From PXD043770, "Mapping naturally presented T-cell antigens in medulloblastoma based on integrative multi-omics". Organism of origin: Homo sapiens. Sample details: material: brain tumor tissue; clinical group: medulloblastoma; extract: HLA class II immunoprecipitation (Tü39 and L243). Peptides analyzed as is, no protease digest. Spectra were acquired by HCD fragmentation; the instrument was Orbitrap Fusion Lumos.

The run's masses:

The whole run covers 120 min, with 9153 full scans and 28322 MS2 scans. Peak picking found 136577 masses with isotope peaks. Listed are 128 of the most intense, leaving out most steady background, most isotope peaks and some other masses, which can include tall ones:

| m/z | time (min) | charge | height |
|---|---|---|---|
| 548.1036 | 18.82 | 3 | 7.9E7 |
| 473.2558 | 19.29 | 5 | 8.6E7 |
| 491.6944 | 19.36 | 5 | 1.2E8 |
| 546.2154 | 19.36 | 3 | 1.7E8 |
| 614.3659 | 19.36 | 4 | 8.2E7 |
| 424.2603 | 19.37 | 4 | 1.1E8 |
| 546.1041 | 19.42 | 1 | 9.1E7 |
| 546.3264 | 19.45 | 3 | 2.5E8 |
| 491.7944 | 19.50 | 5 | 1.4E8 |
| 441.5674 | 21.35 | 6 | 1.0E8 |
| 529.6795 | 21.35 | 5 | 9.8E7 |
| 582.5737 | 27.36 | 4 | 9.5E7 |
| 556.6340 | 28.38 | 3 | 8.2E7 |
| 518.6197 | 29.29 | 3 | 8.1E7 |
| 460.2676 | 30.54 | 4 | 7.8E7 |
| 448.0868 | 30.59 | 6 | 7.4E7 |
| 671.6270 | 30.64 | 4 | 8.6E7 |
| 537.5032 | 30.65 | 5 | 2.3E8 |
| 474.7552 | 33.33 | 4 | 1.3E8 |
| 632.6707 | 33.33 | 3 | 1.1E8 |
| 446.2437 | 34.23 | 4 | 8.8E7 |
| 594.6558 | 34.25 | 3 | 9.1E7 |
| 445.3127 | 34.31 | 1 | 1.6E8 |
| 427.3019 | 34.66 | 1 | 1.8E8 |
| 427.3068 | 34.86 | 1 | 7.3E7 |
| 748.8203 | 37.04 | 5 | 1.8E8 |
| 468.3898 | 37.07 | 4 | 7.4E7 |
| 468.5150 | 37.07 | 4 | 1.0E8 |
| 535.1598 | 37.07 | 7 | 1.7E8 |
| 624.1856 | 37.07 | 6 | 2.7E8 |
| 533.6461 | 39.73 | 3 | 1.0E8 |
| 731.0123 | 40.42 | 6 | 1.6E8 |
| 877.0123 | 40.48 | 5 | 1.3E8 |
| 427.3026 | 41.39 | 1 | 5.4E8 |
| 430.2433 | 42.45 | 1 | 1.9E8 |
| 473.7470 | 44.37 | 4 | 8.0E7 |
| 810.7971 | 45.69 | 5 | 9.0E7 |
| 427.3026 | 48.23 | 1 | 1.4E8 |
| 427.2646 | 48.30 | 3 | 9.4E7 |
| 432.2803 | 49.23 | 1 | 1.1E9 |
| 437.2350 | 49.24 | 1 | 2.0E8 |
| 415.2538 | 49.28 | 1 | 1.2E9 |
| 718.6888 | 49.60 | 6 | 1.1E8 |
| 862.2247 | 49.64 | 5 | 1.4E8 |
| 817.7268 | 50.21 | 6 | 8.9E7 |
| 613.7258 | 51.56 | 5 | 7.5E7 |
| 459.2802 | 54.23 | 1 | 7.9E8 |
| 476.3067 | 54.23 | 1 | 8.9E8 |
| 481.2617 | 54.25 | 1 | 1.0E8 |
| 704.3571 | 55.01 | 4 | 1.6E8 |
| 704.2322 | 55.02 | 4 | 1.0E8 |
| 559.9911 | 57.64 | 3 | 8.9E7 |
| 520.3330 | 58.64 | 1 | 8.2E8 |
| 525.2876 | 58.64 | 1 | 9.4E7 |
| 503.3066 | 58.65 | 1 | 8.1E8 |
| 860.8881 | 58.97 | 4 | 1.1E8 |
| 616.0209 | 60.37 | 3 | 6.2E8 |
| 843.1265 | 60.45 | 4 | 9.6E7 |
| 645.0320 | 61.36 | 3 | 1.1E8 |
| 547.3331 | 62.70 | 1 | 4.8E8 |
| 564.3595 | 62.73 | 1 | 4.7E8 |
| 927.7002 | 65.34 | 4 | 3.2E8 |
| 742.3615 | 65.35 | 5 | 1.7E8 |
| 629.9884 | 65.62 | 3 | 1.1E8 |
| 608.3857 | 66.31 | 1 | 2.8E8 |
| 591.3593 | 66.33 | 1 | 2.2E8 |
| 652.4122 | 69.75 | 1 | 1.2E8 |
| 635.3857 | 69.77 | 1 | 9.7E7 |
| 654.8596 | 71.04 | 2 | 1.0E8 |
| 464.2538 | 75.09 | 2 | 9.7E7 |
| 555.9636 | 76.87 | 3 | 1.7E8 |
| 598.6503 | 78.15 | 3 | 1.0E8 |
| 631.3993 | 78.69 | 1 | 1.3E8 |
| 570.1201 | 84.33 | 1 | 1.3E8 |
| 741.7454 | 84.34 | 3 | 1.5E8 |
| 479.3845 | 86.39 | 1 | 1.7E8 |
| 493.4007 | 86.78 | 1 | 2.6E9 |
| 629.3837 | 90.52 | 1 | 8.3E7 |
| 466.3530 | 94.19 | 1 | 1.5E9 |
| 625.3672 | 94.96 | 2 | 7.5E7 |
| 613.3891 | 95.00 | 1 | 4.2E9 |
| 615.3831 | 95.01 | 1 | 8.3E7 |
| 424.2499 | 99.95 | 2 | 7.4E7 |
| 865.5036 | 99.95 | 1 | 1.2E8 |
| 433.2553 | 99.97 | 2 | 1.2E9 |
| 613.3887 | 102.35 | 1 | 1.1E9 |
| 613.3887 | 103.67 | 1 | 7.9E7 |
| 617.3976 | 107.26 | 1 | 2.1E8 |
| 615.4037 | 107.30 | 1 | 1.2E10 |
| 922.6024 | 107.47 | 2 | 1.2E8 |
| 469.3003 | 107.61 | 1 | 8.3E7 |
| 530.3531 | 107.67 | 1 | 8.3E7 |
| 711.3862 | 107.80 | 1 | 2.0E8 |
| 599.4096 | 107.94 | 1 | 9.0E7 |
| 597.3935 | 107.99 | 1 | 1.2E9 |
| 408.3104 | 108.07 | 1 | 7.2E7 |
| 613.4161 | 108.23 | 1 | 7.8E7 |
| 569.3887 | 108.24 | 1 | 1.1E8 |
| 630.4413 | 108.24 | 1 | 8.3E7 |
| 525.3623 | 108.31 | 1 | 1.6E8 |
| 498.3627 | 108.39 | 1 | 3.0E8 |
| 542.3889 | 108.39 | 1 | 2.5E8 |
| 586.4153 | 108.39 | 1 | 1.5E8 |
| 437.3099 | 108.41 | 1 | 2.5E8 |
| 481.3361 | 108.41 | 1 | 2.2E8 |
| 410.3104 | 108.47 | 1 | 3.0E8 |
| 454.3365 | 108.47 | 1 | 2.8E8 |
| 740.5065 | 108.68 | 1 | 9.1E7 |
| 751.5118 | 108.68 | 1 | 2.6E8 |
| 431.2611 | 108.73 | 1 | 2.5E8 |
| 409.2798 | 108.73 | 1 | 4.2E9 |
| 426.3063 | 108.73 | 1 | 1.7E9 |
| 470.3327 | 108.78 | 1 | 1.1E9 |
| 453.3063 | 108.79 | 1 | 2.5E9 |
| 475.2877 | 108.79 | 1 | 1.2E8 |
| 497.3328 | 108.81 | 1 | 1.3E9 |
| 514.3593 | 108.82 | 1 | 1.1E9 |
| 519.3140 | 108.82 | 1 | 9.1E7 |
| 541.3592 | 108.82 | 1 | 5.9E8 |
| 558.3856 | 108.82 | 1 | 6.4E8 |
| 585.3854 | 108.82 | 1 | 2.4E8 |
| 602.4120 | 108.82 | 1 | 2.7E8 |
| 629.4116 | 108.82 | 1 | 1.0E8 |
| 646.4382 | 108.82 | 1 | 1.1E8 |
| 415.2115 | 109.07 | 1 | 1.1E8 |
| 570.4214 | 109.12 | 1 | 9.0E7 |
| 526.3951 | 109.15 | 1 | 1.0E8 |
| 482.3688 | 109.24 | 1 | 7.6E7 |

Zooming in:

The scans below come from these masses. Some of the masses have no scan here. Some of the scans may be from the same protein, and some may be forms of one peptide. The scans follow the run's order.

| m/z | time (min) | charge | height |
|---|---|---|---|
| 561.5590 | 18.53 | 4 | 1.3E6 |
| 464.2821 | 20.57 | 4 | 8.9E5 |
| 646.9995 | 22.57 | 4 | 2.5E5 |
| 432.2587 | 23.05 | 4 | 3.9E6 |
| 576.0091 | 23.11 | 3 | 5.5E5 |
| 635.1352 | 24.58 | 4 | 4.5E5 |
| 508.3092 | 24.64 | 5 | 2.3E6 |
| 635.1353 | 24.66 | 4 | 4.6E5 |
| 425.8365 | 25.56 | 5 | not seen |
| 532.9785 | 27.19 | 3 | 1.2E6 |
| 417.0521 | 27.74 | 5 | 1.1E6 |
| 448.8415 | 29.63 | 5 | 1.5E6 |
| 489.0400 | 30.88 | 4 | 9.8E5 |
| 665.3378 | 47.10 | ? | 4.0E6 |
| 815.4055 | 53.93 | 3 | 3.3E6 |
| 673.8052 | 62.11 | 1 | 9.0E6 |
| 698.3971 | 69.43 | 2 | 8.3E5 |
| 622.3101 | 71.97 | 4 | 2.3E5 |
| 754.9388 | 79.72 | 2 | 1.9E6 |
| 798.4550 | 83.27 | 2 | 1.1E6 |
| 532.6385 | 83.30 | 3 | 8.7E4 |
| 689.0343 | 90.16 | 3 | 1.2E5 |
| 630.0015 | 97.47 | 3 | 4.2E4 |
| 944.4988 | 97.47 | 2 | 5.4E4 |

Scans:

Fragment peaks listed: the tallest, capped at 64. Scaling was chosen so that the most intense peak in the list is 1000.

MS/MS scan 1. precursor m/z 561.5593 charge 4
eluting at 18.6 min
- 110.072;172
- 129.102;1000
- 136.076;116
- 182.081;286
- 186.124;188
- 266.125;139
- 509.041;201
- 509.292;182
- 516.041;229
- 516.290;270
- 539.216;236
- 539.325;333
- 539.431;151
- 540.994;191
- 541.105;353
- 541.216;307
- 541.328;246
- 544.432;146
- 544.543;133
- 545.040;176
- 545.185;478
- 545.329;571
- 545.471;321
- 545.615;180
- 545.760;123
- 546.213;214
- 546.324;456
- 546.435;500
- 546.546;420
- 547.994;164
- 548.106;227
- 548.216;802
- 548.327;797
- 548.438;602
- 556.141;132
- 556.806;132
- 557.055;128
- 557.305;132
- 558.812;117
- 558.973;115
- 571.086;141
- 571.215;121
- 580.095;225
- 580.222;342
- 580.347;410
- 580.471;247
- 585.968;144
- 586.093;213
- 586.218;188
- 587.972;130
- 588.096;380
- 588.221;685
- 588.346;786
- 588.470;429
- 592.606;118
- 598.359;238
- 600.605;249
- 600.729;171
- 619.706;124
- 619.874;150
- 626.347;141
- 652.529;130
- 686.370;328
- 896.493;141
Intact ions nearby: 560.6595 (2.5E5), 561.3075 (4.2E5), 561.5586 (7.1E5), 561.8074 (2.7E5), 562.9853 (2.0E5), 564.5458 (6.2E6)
Interpreted peaks: no assignments
Best candidate: unknown

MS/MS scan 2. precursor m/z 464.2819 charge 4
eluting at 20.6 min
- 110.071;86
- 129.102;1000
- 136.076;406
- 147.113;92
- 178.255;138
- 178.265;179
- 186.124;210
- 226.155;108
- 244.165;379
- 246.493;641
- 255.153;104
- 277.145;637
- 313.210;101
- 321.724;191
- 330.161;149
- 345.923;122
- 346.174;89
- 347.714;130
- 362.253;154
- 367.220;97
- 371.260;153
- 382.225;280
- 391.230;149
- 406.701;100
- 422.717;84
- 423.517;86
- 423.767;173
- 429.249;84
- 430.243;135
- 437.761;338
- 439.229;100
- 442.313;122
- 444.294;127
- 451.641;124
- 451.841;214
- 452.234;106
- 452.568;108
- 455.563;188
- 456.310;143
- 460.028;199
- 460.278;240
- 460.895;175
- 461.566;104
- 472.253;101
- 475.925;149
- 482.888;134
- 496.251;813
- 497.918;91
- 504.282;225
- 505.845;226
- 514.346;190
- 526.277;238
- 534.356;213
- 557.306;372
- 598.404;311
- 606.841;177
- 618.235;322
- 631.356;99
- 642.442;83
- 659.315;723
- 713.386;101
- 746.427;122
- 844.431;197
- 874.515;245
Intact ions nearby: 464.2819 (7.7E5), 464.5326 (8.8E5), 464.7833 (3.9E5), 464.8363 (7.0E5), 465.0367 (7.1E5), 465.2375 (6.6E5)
Interpreted peaks: 496.251 (y4) | 659.315 (y5) | 136.076 (imm. Y) | 557.306 (y10^2+) | 598.404 (b11^2+) | 460.278 (precursor-17^4+ M+1) | 505.845 (b9^2+) | 534.356 (b10^2+) | 460.028 (precursor-17^4+) | 844.431 (y7) | 321.724 (b5^2+) | 514.346 (b4) | 606.841 (y11^2+) | 362.253 (b6-18^2+) | 371.260 (b6^2+) | 330.161 (y5^2+) | 456.310 (b8^2+) | 472.253 (y8^2+) | 313.210 (b5-17^2+) | 439.229 (y3) | 422.717 (y7^2+) | 642.442 (b5)
Best candidate: KRTKKVGIVGKYGTRY, almost certain, 99%
Protein: Large ribosomal subunit protein eL43 (RPL37A, P61513)

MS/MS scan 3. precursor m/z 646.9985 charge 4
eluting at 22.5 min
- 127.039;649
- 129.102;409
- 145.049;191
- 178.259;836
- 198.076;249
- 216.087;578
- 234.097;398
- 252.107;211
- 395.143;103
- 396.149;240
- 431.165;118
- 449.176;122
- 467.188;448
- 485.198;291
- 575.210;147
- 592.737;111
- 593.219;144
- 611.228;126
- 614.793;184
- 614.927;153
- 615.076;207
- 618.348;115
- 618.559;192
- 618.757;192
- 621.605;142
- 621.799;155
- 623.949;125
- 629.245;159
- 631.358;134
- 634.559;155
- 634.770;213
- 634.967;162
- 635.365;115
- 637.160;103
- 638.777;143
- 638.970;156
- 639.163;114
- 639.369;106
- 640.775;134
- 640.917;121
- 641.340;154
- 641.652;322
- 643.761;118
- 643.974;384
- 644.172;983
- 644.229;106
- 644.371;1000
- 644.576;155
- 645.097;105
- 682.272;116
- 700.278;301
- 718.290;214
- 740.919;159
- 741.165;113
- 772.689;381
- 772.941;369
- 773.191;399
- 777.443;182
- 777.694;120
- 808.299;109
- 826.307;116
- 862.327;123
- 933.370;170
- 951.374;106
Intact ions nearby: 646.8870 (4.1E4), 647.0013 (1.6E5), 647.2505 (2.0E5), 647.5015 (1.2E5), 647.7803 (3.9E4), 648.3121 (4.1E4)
Interpreted peaks: no assignments
Best candidate: no confident match

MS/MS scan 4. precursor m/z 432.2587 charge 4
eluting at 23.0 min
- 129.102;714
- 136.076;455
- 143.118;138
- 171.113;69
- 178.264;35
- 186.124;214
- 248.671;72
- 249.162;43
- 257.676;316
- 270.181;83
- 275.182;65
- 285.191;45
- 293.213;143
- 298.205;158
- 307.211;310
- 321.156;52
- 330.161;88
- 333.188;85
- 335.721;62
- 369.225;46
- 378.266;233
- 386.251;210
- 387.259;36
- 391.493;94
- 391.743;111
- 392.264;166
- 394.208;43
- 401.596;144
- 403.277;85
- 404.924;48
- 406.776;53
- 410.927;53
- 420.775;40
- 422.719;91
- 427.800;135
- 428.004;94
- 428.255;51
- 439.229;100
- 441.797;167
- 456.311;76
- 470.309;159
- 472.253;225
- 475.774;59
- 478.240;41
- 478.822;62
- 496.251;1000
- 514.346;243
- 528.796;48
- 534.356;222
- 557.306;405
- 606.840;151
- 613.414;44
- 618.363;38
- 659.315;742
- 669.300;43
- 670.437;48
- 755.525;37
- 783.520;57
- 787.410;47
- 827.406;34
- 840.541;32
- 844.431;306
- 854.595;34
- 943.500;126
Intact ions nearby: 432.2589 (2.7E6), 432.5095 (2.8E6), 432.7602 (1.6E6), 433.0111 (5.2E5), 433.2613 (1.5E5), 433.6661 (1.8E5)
Compared with scan 2, this peptide measures about 128.09 Da lighter. Recurring here: scan 2's y4, y5, y5^2+, y7, y7^2+, y8^2+, y10^2+ and y11^2+. Moved by the same mass, divided by the ion's charge: scan 2's b4 to 386.251 (b3 here), b5 to 514.346 (b4 here), b5^2+ to 257.676 (b4^2+ here), b6^2+ to 307.211 (b5^2+ here), b8^2+ to 392.264 (b7^2+ here).
Interpreted peaks: 496.251 (y4) | 659.315 (y5) | 136.076 (imm. Y) | 557.306 (y10^2+) | 257.676 (b4^2+) | 307.211 (b5^2+) | 844.431 (y7) | 514.346 (b4) | 472.253 (y8^2+) | 534.356 (b10^2+) | 186.124 (GK internal) | 386.251 (b3) | 441.797 (b8^2+) | 392.264 (b7^2+) | 470.309 (b9^2+) | 298.205 (b5-18^2+) | 606.840 (y11^2+) | 143.118 (GI-28 internal) | 943.500 (y8) | 439.229 (y3) | 428.004 (precursor-17^4+) | 422.719 (y7^2+) | 330.161 (y5^2+) | 270.181 (VGI internal) | 248.671 (b4-18^2+) | 171.113 (GI internal) | 335.721 (b6^2+) | 783.520 (b7) | 410.927 (b11^3+) | 321.156 (y2-17) | 428.255 (precursor-17^4+ M+1) | 670.437 (b6) | 528.796 (y9^2+) | 787.410 (y6) | 369.225 (b3-17) | 285.191 (KVG internal) | 613.414 (b5) | 394.208 (y6^2+) | 249.162 (b4-17^2+) | 478.240 (y4-18) | 755.525 (a7) | 827.406 (y7-17)
Best candidate: RTKKVGIVGKYGTRY, almost certain, 99%
Protein: Large ribosomal subunit protein eL43 (RPL37A, P61513)

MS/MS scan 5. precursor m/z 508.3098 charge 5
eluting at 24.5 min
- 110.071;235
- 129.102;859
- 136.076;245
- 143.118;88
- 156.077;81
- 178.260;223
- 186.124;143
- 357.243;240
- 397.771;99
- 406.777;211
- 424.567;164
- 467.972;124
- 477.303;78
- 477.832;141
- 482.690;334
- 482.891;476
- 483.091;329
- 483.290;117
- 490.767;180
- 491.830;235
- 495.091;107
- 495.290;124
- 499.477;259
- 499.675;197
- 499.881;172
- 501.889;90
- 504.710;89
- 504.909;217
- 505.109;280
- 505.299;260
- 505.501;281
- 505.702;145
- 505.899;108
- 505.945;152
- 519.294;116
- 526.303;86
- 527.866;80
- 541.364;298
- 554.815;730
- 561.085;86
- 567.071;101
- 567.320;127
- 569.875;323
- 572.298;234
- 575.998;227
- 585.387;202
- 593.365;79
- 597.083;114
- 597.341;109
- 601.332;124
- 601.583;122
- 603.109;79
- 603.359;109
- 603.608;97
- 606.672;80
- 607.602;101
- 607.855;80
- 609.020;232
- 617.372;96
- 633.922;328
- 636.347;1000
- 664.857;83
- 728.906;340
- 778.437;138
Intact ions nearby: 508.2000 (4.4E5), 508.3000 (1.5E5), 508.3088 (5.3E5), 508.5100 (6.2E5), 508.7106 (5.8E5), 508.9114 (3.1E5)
Interpreted peaks: 636.347 (y11^2+) | 129.102 (y1-18) | 554.815 (y10^2+) | 728.906 (y13^2+) | 633.922 (b12^2+) | 569.875 (b11^2+) | 541.364 (b10^2+) | 505.109 (precursor-17^5+ M+1) | 136.076 (imm. Y) | 357.243 (b6^2+) | 491.830 (b9^2+) | 609.020 (y17^3+) | 575.998 (y16^3+) | 504.909 (precursor-17^5+) | 406.777 (b7^2+) | 585.387 (b5) | 424.567 (y11^3+) | 186.124 (GK internal) | 778.437 (y14^2+) | 519.294 (y14^3+) | 397.771 (b7-18^2+) | 504.710 (precursor-18^5+) | 526.303 (y9^2+) | 477.303 (b13^3+)
Best candidate: AKRTKKVGIVGKYGTRYGASLRK, highly likely, 90%
Protein: Large ribosomal subunit protein eL43 (RPL37A, P61513)

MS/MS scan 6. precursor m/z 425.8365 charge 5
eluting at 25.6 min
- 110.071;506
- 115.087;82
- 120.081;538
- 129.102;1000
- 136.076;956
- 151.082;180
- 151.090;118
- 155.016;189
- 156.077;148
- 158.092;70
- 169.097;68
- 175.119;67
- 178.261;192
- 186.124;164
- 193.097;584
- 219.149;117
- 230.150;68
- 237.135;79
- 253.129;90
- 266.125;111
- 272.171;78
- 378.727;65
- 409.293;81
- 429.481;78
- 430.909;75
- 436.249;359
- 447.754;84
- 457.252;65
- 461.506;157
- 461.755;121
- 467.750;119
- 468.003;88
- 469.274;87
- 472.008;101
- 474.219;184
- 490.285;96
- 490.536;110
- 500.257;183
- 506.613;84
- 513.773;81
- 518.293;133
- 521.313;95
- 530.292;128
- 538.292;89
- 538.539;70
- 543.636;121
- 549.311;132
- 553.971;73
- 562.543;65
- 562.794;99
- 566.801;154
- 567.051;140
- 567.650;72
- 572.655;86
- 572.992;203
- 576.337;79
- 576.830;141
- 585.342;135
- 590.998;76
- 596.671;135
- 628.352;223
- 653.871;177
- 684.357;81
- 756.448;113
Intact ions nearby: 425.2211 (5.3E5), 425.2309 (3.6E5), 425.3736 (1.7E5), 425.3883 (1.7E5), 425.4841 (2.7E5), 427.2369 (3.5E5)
Interpreted peaks: 120.081 (imm. F) | 110.071 (imm. H) | 436.249 (y11^3+) | 628.352 (y5) | 474.219 (b4) | 500.257 (y4) | 653.871 (y11^2+) | 576.830 (y10-17^2+) | 585.342 (y10^2+) | 518.293 (y13^3+) | 756.448 (y6) | 521.313 (y9^2+) | 469.274 (y12^3+) | 576.337 (y10-18^2+) | 272.171 (y2) | 158.092 (y1-17) | 230.150 (b2) | 175.119 (y1) | 378.727 (y6^2+)
Best candidate: TKEDVFVHQTAIKKNNPR, almost certain, 99%
Protein: Y-box-binding protein 1 (YBX1, P67809) (or a close relative)

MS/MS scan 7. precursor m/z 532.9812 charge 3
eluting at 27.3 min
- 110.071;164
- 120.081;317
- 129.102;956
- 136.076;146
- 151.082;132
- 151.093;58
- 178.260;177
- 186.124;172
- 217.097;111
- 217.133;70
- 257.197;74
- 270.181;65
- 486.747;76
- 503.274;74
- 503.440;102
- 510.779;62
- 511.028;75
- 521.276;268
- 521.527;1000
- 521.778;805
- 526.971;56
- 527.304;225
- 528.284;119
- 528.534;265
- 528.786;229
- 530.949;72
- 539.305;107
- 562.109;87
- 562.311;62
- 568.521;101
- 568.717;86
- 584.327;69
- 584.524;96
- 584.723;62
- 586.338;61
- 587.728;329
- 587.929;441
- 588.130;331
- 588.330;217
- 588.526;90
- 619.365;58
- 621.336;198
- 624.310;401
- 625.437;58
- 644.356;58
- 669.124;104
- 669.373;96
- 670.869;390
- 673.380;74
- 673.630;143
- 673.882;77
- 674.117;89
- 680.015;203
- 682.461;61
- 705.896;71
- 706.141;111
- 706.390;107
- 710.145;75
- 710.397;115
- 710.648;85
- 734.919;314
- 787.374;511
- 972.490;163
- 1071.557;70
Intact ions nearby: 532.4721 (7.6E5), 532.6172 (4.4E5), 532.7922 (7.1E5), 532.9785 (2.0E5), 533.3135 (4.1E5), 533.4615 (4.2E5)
Interpreted peaks: 129.102 (b2^2+) | 787.374 (y7) | 624.310 (y6) | 670.869 (y13^2+) | 734.919 (y14^2+) | 527.304 (precursor-17^3+) | 621.336 (y12^2+) | 972.490 (y9) | 136.076 (imm. Y) | 486.747 (y9^2+) | 257.197 (b2) | 1071.557 (y10) | 270.181 (VGI internal) | 682.461 (b7) | 625.437 (b6) | 526.971 (precursor-18^3+)
Best candidate: KKVGIVGKYGTRYGA, almost certain, 99%
Protein: Large ribosomal subunit protein eL43 (RPL37A, P61513)

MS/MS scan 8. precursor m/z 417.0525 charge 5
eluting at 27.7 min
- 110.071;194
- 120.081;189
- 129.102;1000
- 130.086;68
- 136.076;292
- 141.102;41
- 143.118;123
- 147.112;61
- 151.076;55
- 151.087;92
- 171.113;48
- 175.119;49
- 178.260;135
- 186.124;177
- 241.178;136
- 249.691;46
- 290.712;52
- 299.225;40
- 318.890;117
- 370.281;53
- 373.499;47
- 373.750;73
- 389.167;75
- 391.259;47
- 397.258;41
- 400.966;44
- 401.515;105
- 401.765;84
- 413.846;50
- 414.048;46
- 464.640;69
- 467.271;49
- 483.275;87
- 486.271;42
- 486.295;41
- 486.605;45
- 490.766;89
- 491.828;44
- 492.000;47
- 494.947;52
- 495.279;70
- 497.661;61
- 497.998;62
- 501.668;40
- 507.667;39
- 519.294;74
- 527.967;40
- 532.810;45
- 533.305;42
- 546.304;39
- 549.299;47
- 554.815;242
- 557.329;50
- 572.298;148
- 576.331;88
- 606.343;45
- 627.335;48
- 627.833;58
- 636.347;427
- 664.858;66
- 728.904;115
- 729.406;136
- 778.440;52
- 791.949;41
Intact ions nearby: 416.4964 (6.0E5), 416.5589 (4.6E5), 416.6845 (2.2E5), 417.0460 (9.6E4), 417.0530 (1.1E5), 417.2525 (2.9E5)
Compared with scan 5, this peptide measures about 456.29 Da lighter. The peaks in common include scan 5's y10^2+, y11^2+, y13^2+, y14^2+ and y14^3+. Moved by the same mass, divided by the ion's charge: scan 5's b6^2+ to 129.102 (b2^2+ here).
Interpreted peaks: 129.102 (b2^2+) | 636.347 (y11^2+) | 136.076 (imm. Y) | 554.815 (y10^2+) | 186.124 (GK internal) | 729.406 (y13^2+ M+1) | 143.118 (GI-28 internal) | 728.904 (y13^2+) | 519.294 (y14^3+) | 130.086 (y1-17) | 147.112 (y1) | 627.833 (y11-17^2+) | 778.440 (y14^2+) | 467.271 (y12^3+) | 627.335 (y11-18^2+) | 171.113 (GI internal) | 486.605 (y13^3+ M+1) | 486.271 (y13^3+) | 546.304 (y10-17^2+)
Best candidate: KKVGIVGKYGTRYGASLRK, highly likely, 90%
Protein: Large ribosomal subunit protein eL43 (RPL37A, P61513)

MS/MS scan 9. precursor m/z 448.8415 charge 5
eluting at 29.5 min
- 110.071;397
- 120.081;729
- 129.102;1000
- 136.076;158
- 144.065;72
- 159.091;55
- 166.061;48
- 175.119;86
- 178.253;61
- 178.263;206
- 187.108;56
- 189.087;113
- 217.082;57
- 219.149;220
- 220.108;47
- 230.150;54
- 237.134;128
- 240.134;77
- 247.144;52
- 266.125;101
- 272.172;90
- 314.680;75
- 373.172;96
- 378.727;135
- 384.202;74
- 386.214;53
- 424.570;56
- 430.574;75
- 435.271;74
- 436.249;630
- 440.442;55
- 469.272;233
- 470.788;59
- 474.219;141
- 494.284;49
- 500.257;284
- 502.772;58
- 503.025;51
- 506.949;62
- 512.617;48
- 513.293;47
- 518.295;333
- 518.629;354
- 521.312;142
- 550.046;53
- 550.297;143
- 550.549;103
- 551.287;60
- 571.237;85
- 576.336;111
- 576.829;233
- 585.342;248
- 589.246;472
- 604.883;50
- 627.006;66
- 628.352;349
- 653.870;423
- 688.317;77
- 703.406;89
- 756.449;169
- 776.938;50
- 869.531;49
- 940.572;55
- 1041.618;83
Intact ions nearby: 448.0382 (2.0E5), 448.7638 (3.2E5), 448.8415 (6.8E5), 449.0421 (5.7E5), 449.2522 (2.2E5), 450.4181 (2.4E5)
Against scan 6, this peptide measures about 115.03 Da heavier. Shared peaks include that scan's y6, y6^2+, y9^2+, y10^2+, y11^2+, y11^3+, y12^3+ and y13^3+. Shifted by that mass: that scan's b4 to 589.246 (b5 here).
Interpreted peaks: 120.081 (imm. F) | 436.249 (y11^3+) | 589.246 (b5) | 653.870 (y11^2+) | 110.071 (imm. H) | 518.629 (y13^3+ M+1) | 628.352 (y5) | 518.295 (y13^3+) | 500.257 (y4) | 585.342 (y10^2+) | 469.272 (y12^3+) | 576.829 (y10-17^2+) | 219.149 (VF-28 internal) | 756.449 (y6) | 521.312 (y9^2+) | 474.219 (b4) | 378.727 (y6^2+) | 237.134 (VH internal) | 189.087 (a2) | 576.336 (y10-18^2+) | 266.125 (HQ internal) | 373.172 (KED internal) | 272.172 (y2) | 703.406 (y12^2+) | 175.119 (y1) | 571.237 (b5-18) | 1041.618 (y9) | 688.317 (b6) | 314.680 (y5^2+) | 435.271 (y7^2+) | 384.202 (FVH internal) | 470.788 (y8^2+) | 217.082 (b2) | 940.572 (y8) | 230.150 (TK internal) | 386.214 (y3) | 247.144 (VF internal) | 776.938 (y13^2+) | 869.531 (y7)
Best candidate: DTKEDVFVHQTAIKKNNPR, almost certain, 99%
Protein: Y-box-binding protein 1 (YBX1, P67809) (or a close relative)

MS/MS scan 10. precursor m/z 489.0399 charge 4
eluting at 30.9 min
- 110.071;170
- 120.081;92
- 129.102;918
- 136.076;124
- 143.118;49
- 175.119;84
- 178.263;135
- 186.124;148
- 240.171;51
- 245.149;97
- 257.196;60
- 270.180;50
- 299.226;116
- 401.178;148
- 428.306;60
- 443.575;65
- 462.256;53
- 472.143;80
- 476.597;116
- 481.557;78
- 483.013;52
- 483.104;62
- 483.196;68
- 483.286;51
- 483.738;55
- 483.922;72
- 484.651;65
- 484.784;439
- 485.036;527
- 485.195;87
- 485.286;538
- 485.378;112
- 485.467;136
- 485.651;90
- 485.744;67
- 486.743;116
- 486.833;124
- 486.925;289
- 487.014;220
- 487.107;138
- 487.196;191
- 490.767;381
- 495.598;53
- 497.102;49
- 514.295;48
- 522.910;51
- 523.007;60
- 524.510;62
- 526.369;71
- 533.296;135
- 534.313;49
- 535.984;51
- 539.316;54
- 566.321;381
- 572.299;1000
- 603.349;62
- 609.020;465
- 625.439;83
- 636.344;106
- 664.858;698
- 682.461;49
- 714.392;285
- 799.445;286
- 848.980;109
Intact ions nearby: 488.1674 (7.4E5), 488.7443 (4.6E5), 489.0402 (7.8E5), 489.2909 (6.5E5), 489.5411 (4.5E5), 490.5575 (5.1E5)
Against scan 8, the neutral mass is about 128.10 Da lighter. Shared peaks include scan 8's b2^2+. Moved by the same mass, divided by the ion's charge: scan 8's y10^2+ to 490.767 (y9^2+ here), y11^2+ to 572.299 (y10^2+ here), y13^2+ to 664.858 (y12^2+ here), y13^3+ to 443.575 (y12^3+ here), y14^2+ to 714.392 (y13^2+ here).
Interpreted peaks: 572.299 (y10^2+) | 129.102 (b2^2+) | 664.858 (y12^2+) | 485.286 (y5-18) | 485.036 (precursor-17^4+ M+1) | 609.020 (y17^3+) | 484.784 (precursor-17^4+) | 490.767 (y9^2+) | 566.321 (y16^3+) | 799.445 (y15^2+) | 714.392 (y13^2+) | 186.124 (GK internal) | 533.296 (y15^3+) | 136.076 (imm. Y) | 476.597 (y13^3+) | 848.980 (y16^2+) | 636.344 (y11^2+) | 175.119 (y1) | 625.439 (b6) | 526.369 (b5) | 443.575 (y12^3+) | 257.196 (b2) | 462.256 (y8^2+) | 240.171 (b2-17) | 270.180 (VGI internal) | 682.461 (b7) | 514.295 (y14^3+)
Best candidate: KKVGIVGKYGTRYGASLR, almost certain, 99%
Protein: Large ribosomal subunit protein eL43 (RPL37A, P61513)

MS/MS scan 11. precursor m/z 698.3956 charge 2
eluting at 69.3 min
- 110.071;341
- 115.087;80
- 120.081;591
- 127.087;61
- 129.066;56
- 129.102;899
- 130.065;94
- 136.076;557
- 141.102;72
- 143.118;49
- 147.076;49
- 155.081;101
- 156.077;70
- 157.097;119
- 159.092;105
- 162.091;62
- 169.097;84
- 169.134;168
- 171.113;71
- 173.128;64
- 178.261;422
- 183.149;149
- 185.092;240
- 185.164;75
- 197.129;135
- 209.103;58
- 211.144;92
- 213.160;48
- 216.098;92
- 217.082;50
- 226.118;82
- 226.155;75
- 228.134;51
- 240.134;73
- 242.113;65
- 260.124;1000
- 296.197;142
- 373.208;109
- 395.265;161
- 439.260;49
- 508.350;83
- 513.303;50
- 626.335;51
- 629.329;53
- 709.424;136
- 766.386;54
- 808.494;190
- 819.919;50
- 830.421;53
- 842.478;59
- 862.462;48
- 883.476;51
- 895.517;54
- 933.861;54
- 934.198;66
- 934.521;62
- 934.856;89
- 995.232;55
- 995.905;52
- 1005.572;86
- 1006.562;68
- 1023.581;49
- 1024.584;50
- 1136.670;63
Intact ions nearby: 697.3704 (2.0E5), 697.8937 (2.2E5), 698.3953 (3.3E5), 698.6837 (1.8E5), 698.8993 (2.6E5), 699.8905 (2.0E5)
Interpreted peaks: 260.124 (y3) | 808.494 (b8) | 169.134 (a2) | 395.265 (b4) | 296.197 (b3) | 709.424 (b7) | 197.129 (b2) | 373.208 (y4) | 1005.572 (b10-18) | 508.350 (b5) | 1006.562 (b10-17) | 242.113 (y3-18) | 1136.670 (b11) | 895.517 (b9) | 1024.584 (b10 M+1) | 1023.581 (b10)
Best candidate: PVVVISNVSQLPSG, almost certain, 99%
Protein: Signal transducer and activator of transcription 1-alpha/beta (STAT1, P42224)

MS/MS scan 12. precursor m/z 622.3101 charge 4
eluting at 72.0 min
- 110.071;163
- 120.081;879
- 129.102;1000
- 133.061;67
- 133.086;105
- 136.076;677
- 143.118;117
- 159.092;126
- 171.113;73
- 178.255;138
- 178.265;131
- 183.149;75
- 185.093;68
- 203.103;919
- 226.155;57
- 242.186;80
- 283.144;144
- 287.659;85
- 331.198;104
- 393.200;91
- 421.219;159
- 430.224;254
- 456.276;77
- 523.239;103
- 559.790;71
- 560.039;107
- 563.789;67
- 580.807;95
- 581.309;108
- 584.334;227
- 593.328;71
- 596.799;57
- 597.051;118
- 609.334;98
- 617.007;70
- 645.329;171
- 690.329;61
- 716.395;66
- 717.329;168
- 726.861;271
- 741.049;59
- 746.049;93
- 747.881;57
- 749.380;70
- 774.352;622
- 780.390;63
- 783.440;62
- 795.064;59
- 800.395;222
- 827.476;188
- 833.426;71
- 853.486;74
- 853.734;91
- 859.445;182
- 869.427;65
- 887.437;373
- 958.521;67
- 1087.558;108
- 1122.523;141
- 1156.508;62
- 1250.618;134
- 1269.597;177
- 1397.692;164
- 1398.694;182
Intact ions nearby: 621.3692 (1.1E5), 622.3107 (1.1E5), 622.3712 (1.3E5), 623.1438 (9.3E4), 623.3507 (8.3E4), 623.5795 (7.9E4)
Interpreted peaks: 203.103 (y2) | 120.081 (imm. F) | 136.076 (imm. Y) | 774.352 (b7) | 887.437 (b8) | 726.861 (y11^2+) | 800.395 (y12^2+) | 859.445 (a8) | 645.329 (y10^2+) | 717.329 (b6) | 143.118 (GI-28 internal) | 581.309 (y9^2+ M+1) | 331.198 (y3) | 580.807 (y9^2+) | 242.186 (LK internal) | 171.113 (GI internal) | 185.093 (y2-18) | 869.427 (b8-18) | 226.155 (KP internal)
Best candidate: GPRQYDGIFYEFRSYYLKPS, highly likely, 90%
Protein: Protein NipSnap homolog 3A (NIPSNAP3A, Q9UFN0)

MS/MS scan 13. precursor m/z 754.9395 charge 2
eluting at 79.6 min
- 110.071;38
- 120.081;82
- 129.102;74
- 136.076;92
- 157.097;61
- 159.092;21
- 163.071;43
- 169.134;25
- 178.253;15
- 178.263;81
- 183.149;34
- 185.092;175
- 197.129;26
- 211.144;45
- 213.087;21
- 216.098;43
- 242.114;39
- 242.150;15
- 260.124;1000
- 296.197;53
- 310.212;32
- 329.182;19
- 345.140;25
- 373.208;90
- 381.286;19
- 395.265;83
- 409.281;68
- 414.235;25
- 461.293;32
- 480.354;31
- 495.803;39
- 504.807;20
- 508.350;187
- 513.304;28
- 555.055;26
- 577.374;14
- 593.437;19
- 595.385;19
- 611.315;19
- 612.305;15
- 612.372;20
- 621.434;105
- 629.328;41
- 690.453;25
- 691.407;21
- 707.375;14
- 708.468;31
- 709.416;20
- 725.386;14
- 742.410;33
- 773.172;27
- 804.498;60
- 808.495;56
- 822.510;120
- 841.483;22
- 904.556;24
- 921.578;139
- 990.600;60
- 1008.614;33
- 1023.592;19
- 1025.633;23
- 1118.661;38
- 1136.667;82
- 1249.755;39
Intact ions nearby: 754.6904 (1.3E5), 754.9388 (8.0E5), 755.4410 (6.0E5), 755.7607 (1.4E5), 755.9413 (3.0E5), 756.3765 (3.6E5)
Against scan 11, this peptide measures about 113.09 Da heavier. The peaks in common include scan 11's y3 and y4. Moved by the same mass: that scan's b2 to 310.212 (b3 here), b3 to 409.281 (b4 here), b4 to 508.350 (b5 here), b5 to 621.434 (b6 here), b7 to 822.510 (b8 here).
Interpreted peaks: 260.124 (y3) | 508.350 (b5) | 185.092 (PS internal) | 921.578 (b9) | 822.510 (b8) | 621.434 (b6) | 373.208 (y4) | 395.265 (PVVV internal) | 1136.667 (b11) | 409.281 (b4) | 157.097 (PS-28 internal) | 804.498 (b8-18) | 990.600 (b10-18) | 296.197 (PVV internal) | 211.144 (b2) | 163.071 (y2) | 216.098 (SQ internal) | 1249.755 (b12) | 242.114 (y3-18) | 1118.661 (b11-18) | 183.149 (a2) | 1008.614 (b10) | 310.212 (b3) | 708.468 (b7) | 480.354 (a5) | 197.129 (PV internal) | 169.134 (PV-28 internal) | 690.453 (b7-18) | 414.235 (VISN internal) | 904.556 (b9-17) | 329.182 (SQL internal) | 595.385 (PVVVIS internal) | 381.286 (a4) | 593.437 (a6) | 242.150 (QL internal)
Best candidate: LPVVVISNVSQLPSG, almost certain, 99%
Protein: Signal transducer and activator of transcription 1-alpha/beta (STAT1, P42224)

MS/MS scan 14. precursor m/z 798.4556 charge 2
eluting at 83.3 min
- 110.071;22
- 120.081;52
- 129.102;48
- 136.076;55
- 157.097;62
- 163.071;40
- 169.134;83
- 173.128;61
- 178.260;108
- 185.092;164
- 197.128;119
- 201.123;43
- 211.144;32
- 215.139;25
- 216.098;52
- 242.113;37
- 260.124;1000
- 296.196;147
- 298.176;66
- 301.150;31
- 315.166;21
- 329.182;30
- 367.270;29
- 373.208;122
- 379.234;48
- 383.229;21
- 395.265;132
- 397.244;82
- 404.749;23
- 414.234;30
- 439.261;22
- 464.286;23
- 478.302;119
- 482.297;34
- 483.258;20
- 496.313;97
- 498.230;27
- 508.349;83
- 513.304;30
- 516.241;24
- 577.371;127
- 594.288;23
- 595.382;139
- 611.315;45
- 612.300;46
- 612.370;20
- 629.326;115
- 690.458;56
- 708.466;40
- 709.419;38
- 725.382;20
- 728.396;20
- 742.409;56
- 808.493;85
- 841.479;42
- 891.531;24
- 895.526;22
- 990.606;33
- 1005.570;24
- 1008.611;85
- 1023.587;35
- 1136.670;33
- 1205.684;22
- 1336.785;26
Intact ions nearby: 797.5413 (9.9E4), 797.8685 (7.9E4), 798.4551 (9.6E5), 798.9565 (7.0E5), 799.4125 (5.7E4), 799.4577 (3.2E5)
Compared with scan 13, the neutral mass is about 87.03 Da heavier. The peaks in common include that scan's y2, y3 and y4. Shifted by that mass: that scan's b2 to 298.176 (b3 here), b3 to 397.244 (b4 here), b4 to 496.313 (b5 here), b5 to 595.382 (b6 here), b6 to 708.466 (b7 here).
Interpreted peaks: 260.124 (y3) | 185.092 (PS internal) | 296.196 (PVV internal) | 595.382 (b6) | 395.265 (PVVV internal) | 577.371 (b6-18) | 373.208 (y4) | 197.128 (PV internal) | 478.302 (b5-18) | 496.313 (b5) | 1008.611 (b10) | 169.134 (PV-28 internal) | 508.349 (PVVVI internal) | 397.244 (b4) | 298.176 (b3) | 157.097 (PS-28 internal) | 173.128 (a2) | 690.458 (b7-18) | 216.098 (SQ internal) | 379.234 (b4-18) | 201.123 (b2) | 708.466 (b7) | 163.071 (y2) | 242.113 (y3-18) | 990.606 (b10-18) | 211.144 (LP internal) | 301.150 (SNV internal) | 329.182 (SQL internal) | 414.234 (VISN internal) | 1336.785 (b13) | 891.531 (b9-18) | 1205.684 (b12-18) | 315.166 (ISN internal) | 483.258 (y5-18)
Best candidate: SLPVVVISNVSQLPSG, almost certain, 99%
Protein: Signal transducer and activator of transcription 1-alpha/beta (STAT1, P42224)

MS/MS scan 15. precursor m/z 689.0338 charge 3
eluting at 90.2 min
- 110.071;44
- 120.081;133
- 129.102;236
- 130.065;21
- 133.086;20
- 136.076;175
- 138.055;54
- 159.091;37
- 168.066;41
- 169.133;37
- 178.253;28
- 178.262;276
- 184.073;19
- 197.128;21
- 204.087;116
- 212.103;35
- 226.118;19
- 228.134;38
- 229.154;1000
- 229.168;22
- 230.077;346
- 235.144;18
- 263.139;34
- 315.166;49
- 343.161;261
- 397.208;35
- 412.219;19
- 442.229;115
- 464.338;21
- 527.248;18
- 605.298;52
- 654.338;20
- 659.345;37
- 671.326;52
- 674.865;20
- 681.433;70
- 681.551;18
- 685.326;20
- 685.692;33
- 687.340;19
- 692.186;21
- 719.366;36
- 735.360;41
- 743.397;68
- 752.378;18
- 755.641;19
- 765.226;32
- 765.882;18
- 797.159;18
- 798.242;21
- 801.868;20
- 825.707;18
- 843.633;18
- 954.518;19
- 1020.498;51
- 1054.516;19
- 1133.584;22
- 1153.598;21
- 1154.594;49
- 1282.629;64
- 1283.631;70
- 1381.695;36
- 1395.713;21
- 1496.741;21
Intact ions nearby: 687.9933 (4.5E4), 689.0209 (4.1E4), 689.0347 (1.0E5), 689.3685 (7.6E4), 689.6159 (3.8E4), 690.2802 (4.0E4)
Interpreted peaks: 229.154 (y2) | 230.077 (b2) | 343.161 (b3) | 136.076 (imm. Y) | 442.229 (b4) | 605.298 (b5) | 315.166 (a3) | 228.134 (NL internal) | 263.139 (VY internal) | 954.518 (y9-17) | 687.340 (b6-17) | 235.144 (VY-28 internal)
Best candidate: DNLVYVYNLGTKDVEIPL, highly likely, 90%
Protein: Laminin subunit alpha-4 (LAMA4, Q16363)

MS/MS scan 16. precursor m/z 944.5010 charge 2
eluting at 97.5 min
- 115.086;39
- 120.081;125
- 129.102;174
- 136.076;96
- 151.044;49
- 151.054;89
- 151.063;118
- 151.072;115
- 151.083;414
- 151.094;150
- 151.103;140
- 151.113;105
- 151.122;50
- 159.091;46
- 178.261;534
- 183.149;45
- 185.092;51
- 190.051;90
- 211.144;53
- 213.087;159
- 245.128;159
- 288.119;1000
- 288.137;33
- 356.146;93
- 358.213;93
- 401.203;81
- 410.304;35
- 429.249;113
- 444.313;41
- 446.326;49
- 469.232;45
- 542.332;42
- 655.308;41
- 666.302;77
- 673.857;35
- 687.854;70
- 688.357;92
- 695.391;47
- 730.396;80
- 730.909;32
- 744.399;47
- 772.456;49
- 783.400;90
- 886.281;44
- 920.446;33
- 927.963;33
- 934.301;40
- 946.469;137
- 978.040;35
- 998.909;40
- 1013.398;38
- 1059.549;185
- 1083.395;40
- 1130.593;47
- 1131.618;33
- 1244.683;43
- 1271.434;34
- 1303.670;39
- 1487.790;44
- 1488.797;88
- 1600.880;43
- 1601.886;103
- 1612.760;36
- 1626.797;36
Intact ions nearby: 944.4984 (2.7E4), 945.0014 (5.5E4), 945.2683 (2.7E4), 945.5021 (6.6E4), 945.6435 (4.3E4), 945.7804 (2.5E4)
Interpreted peaks: 288.119 (y3) | 1059.549 (b8) | 946.469 (b7) | 120.081 (imm. F) | 429.249 (PFLA internal) | 136.076 (imm. Y) | 356.146 (PEE internal) | 358.213 (LPF internal) | 783.400 (b6) | 401.203 (y4) | 211.144 (b2) | 744.399 (b12^2+) | 159.091 (imm. W) | 469.232 (b4) | 183.149 (a2) | 1487.790 (b12) | 1600.880 (b13) | 542.332 (PFLAL internal) | 655.308 (b5) | 1303.670 (b10)
Best candidate: LPEEWKYLPFLALPDG, almost certain, 99%
Protein: Late secretory pathway protein AVL9 homolog (AVL9, Q8NBF6)

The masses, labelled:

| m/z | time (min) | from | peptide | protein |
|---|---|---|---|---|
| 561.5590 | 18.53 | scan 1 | unknown | - |
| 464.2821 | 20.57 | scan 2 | KRTKKVGIVGKYGTRY | RPL37A |
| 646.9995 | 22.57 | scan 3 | unknown | - |
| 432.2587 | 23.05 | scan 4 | RTKKVGIVGKYGTRY | RPL37A |
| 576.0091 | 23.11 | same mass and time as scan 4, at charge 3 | RTKKVGIVGKYGTRY | RPL37A |
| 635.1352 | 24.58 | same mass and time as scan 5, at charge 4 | AKRTKKVGIVGKYGTRYGASLRK | RPL37A |
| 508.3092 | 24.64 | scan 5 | AKRTKKVGIVGKYGTRYGASLRK | RPL37A |
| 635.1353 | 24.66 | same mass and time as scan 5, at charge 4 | AKRTKKVGIVGKYGTRYGASLRK | RPL37A |
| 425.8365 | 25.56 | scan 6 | TKEDVFVHQTAIKKNNPR | YBX1 (or a close relative) |
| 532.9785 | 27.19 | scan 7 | KKVGIVGKYGTRYGA | RPL37A |
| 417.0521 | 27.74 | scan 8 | KKVGIVGKYGTRYGASLRK | RPL37A |
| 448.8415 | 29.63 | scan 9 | DTKEDVFVHQTAIKKNNPR | YBX1 (or a close relative) |
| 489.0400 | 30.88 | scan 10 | KKVGIVGKYGTRYGASLR | RPL37A |
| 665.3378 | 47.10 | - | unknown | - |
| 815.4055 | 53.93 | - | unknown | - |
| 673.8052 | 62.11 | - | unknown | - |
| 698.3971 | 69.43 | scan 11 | PVVVISNVSQLPSG | STAT1 |
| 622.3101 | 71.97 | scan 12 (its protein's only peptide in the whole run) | GPRQYDGIFYEFRSYYLKPS | NIPSNAP3A (rests on one peptide) |
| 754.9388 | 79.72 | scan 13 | LPVVVISNVSQLPSG | STAT1 |
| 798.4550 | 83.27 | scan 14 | SLPVVVISNVSQLPSG | STAT1 |
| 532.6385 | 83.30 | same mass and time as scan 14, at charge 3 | SLPVVVISNVSQLPSG | STAT1 |
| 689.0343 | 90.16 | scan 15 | DNLVYVYNLGTKDVEIPL | LAMA4 |
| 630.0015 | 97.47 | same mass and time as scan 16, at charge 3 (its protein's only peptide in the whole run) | LPEEWKYLPFLALPDG | AVL9 (rests on one peptide) |
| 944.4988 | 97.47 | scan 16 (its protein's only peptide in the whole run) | LPEEWKYLPFLALPDG | AVL9 (rests on one peptide) |

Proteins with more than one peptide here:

- Scans 2, 4, 5, 7, 8 and 10: 6 peptides of Large ribosomal subunit protein eL43 (RPL37A, P61513). These scans cover residues 2-24 of its 92 residues.
- Scans 6 and 9: 2 peptides of Y-box-binding protein 1 (YBX1, P67809). These scans cover residues 79-97 of its 324 residues. Each could also come from a close relative.
- Scans 11, 13 and 14: 3 peptides of Signal transducer and activator of transcription 1-alpha/beta (STAT1, P42224). These scans cover residues 452-467 of its 750 residues.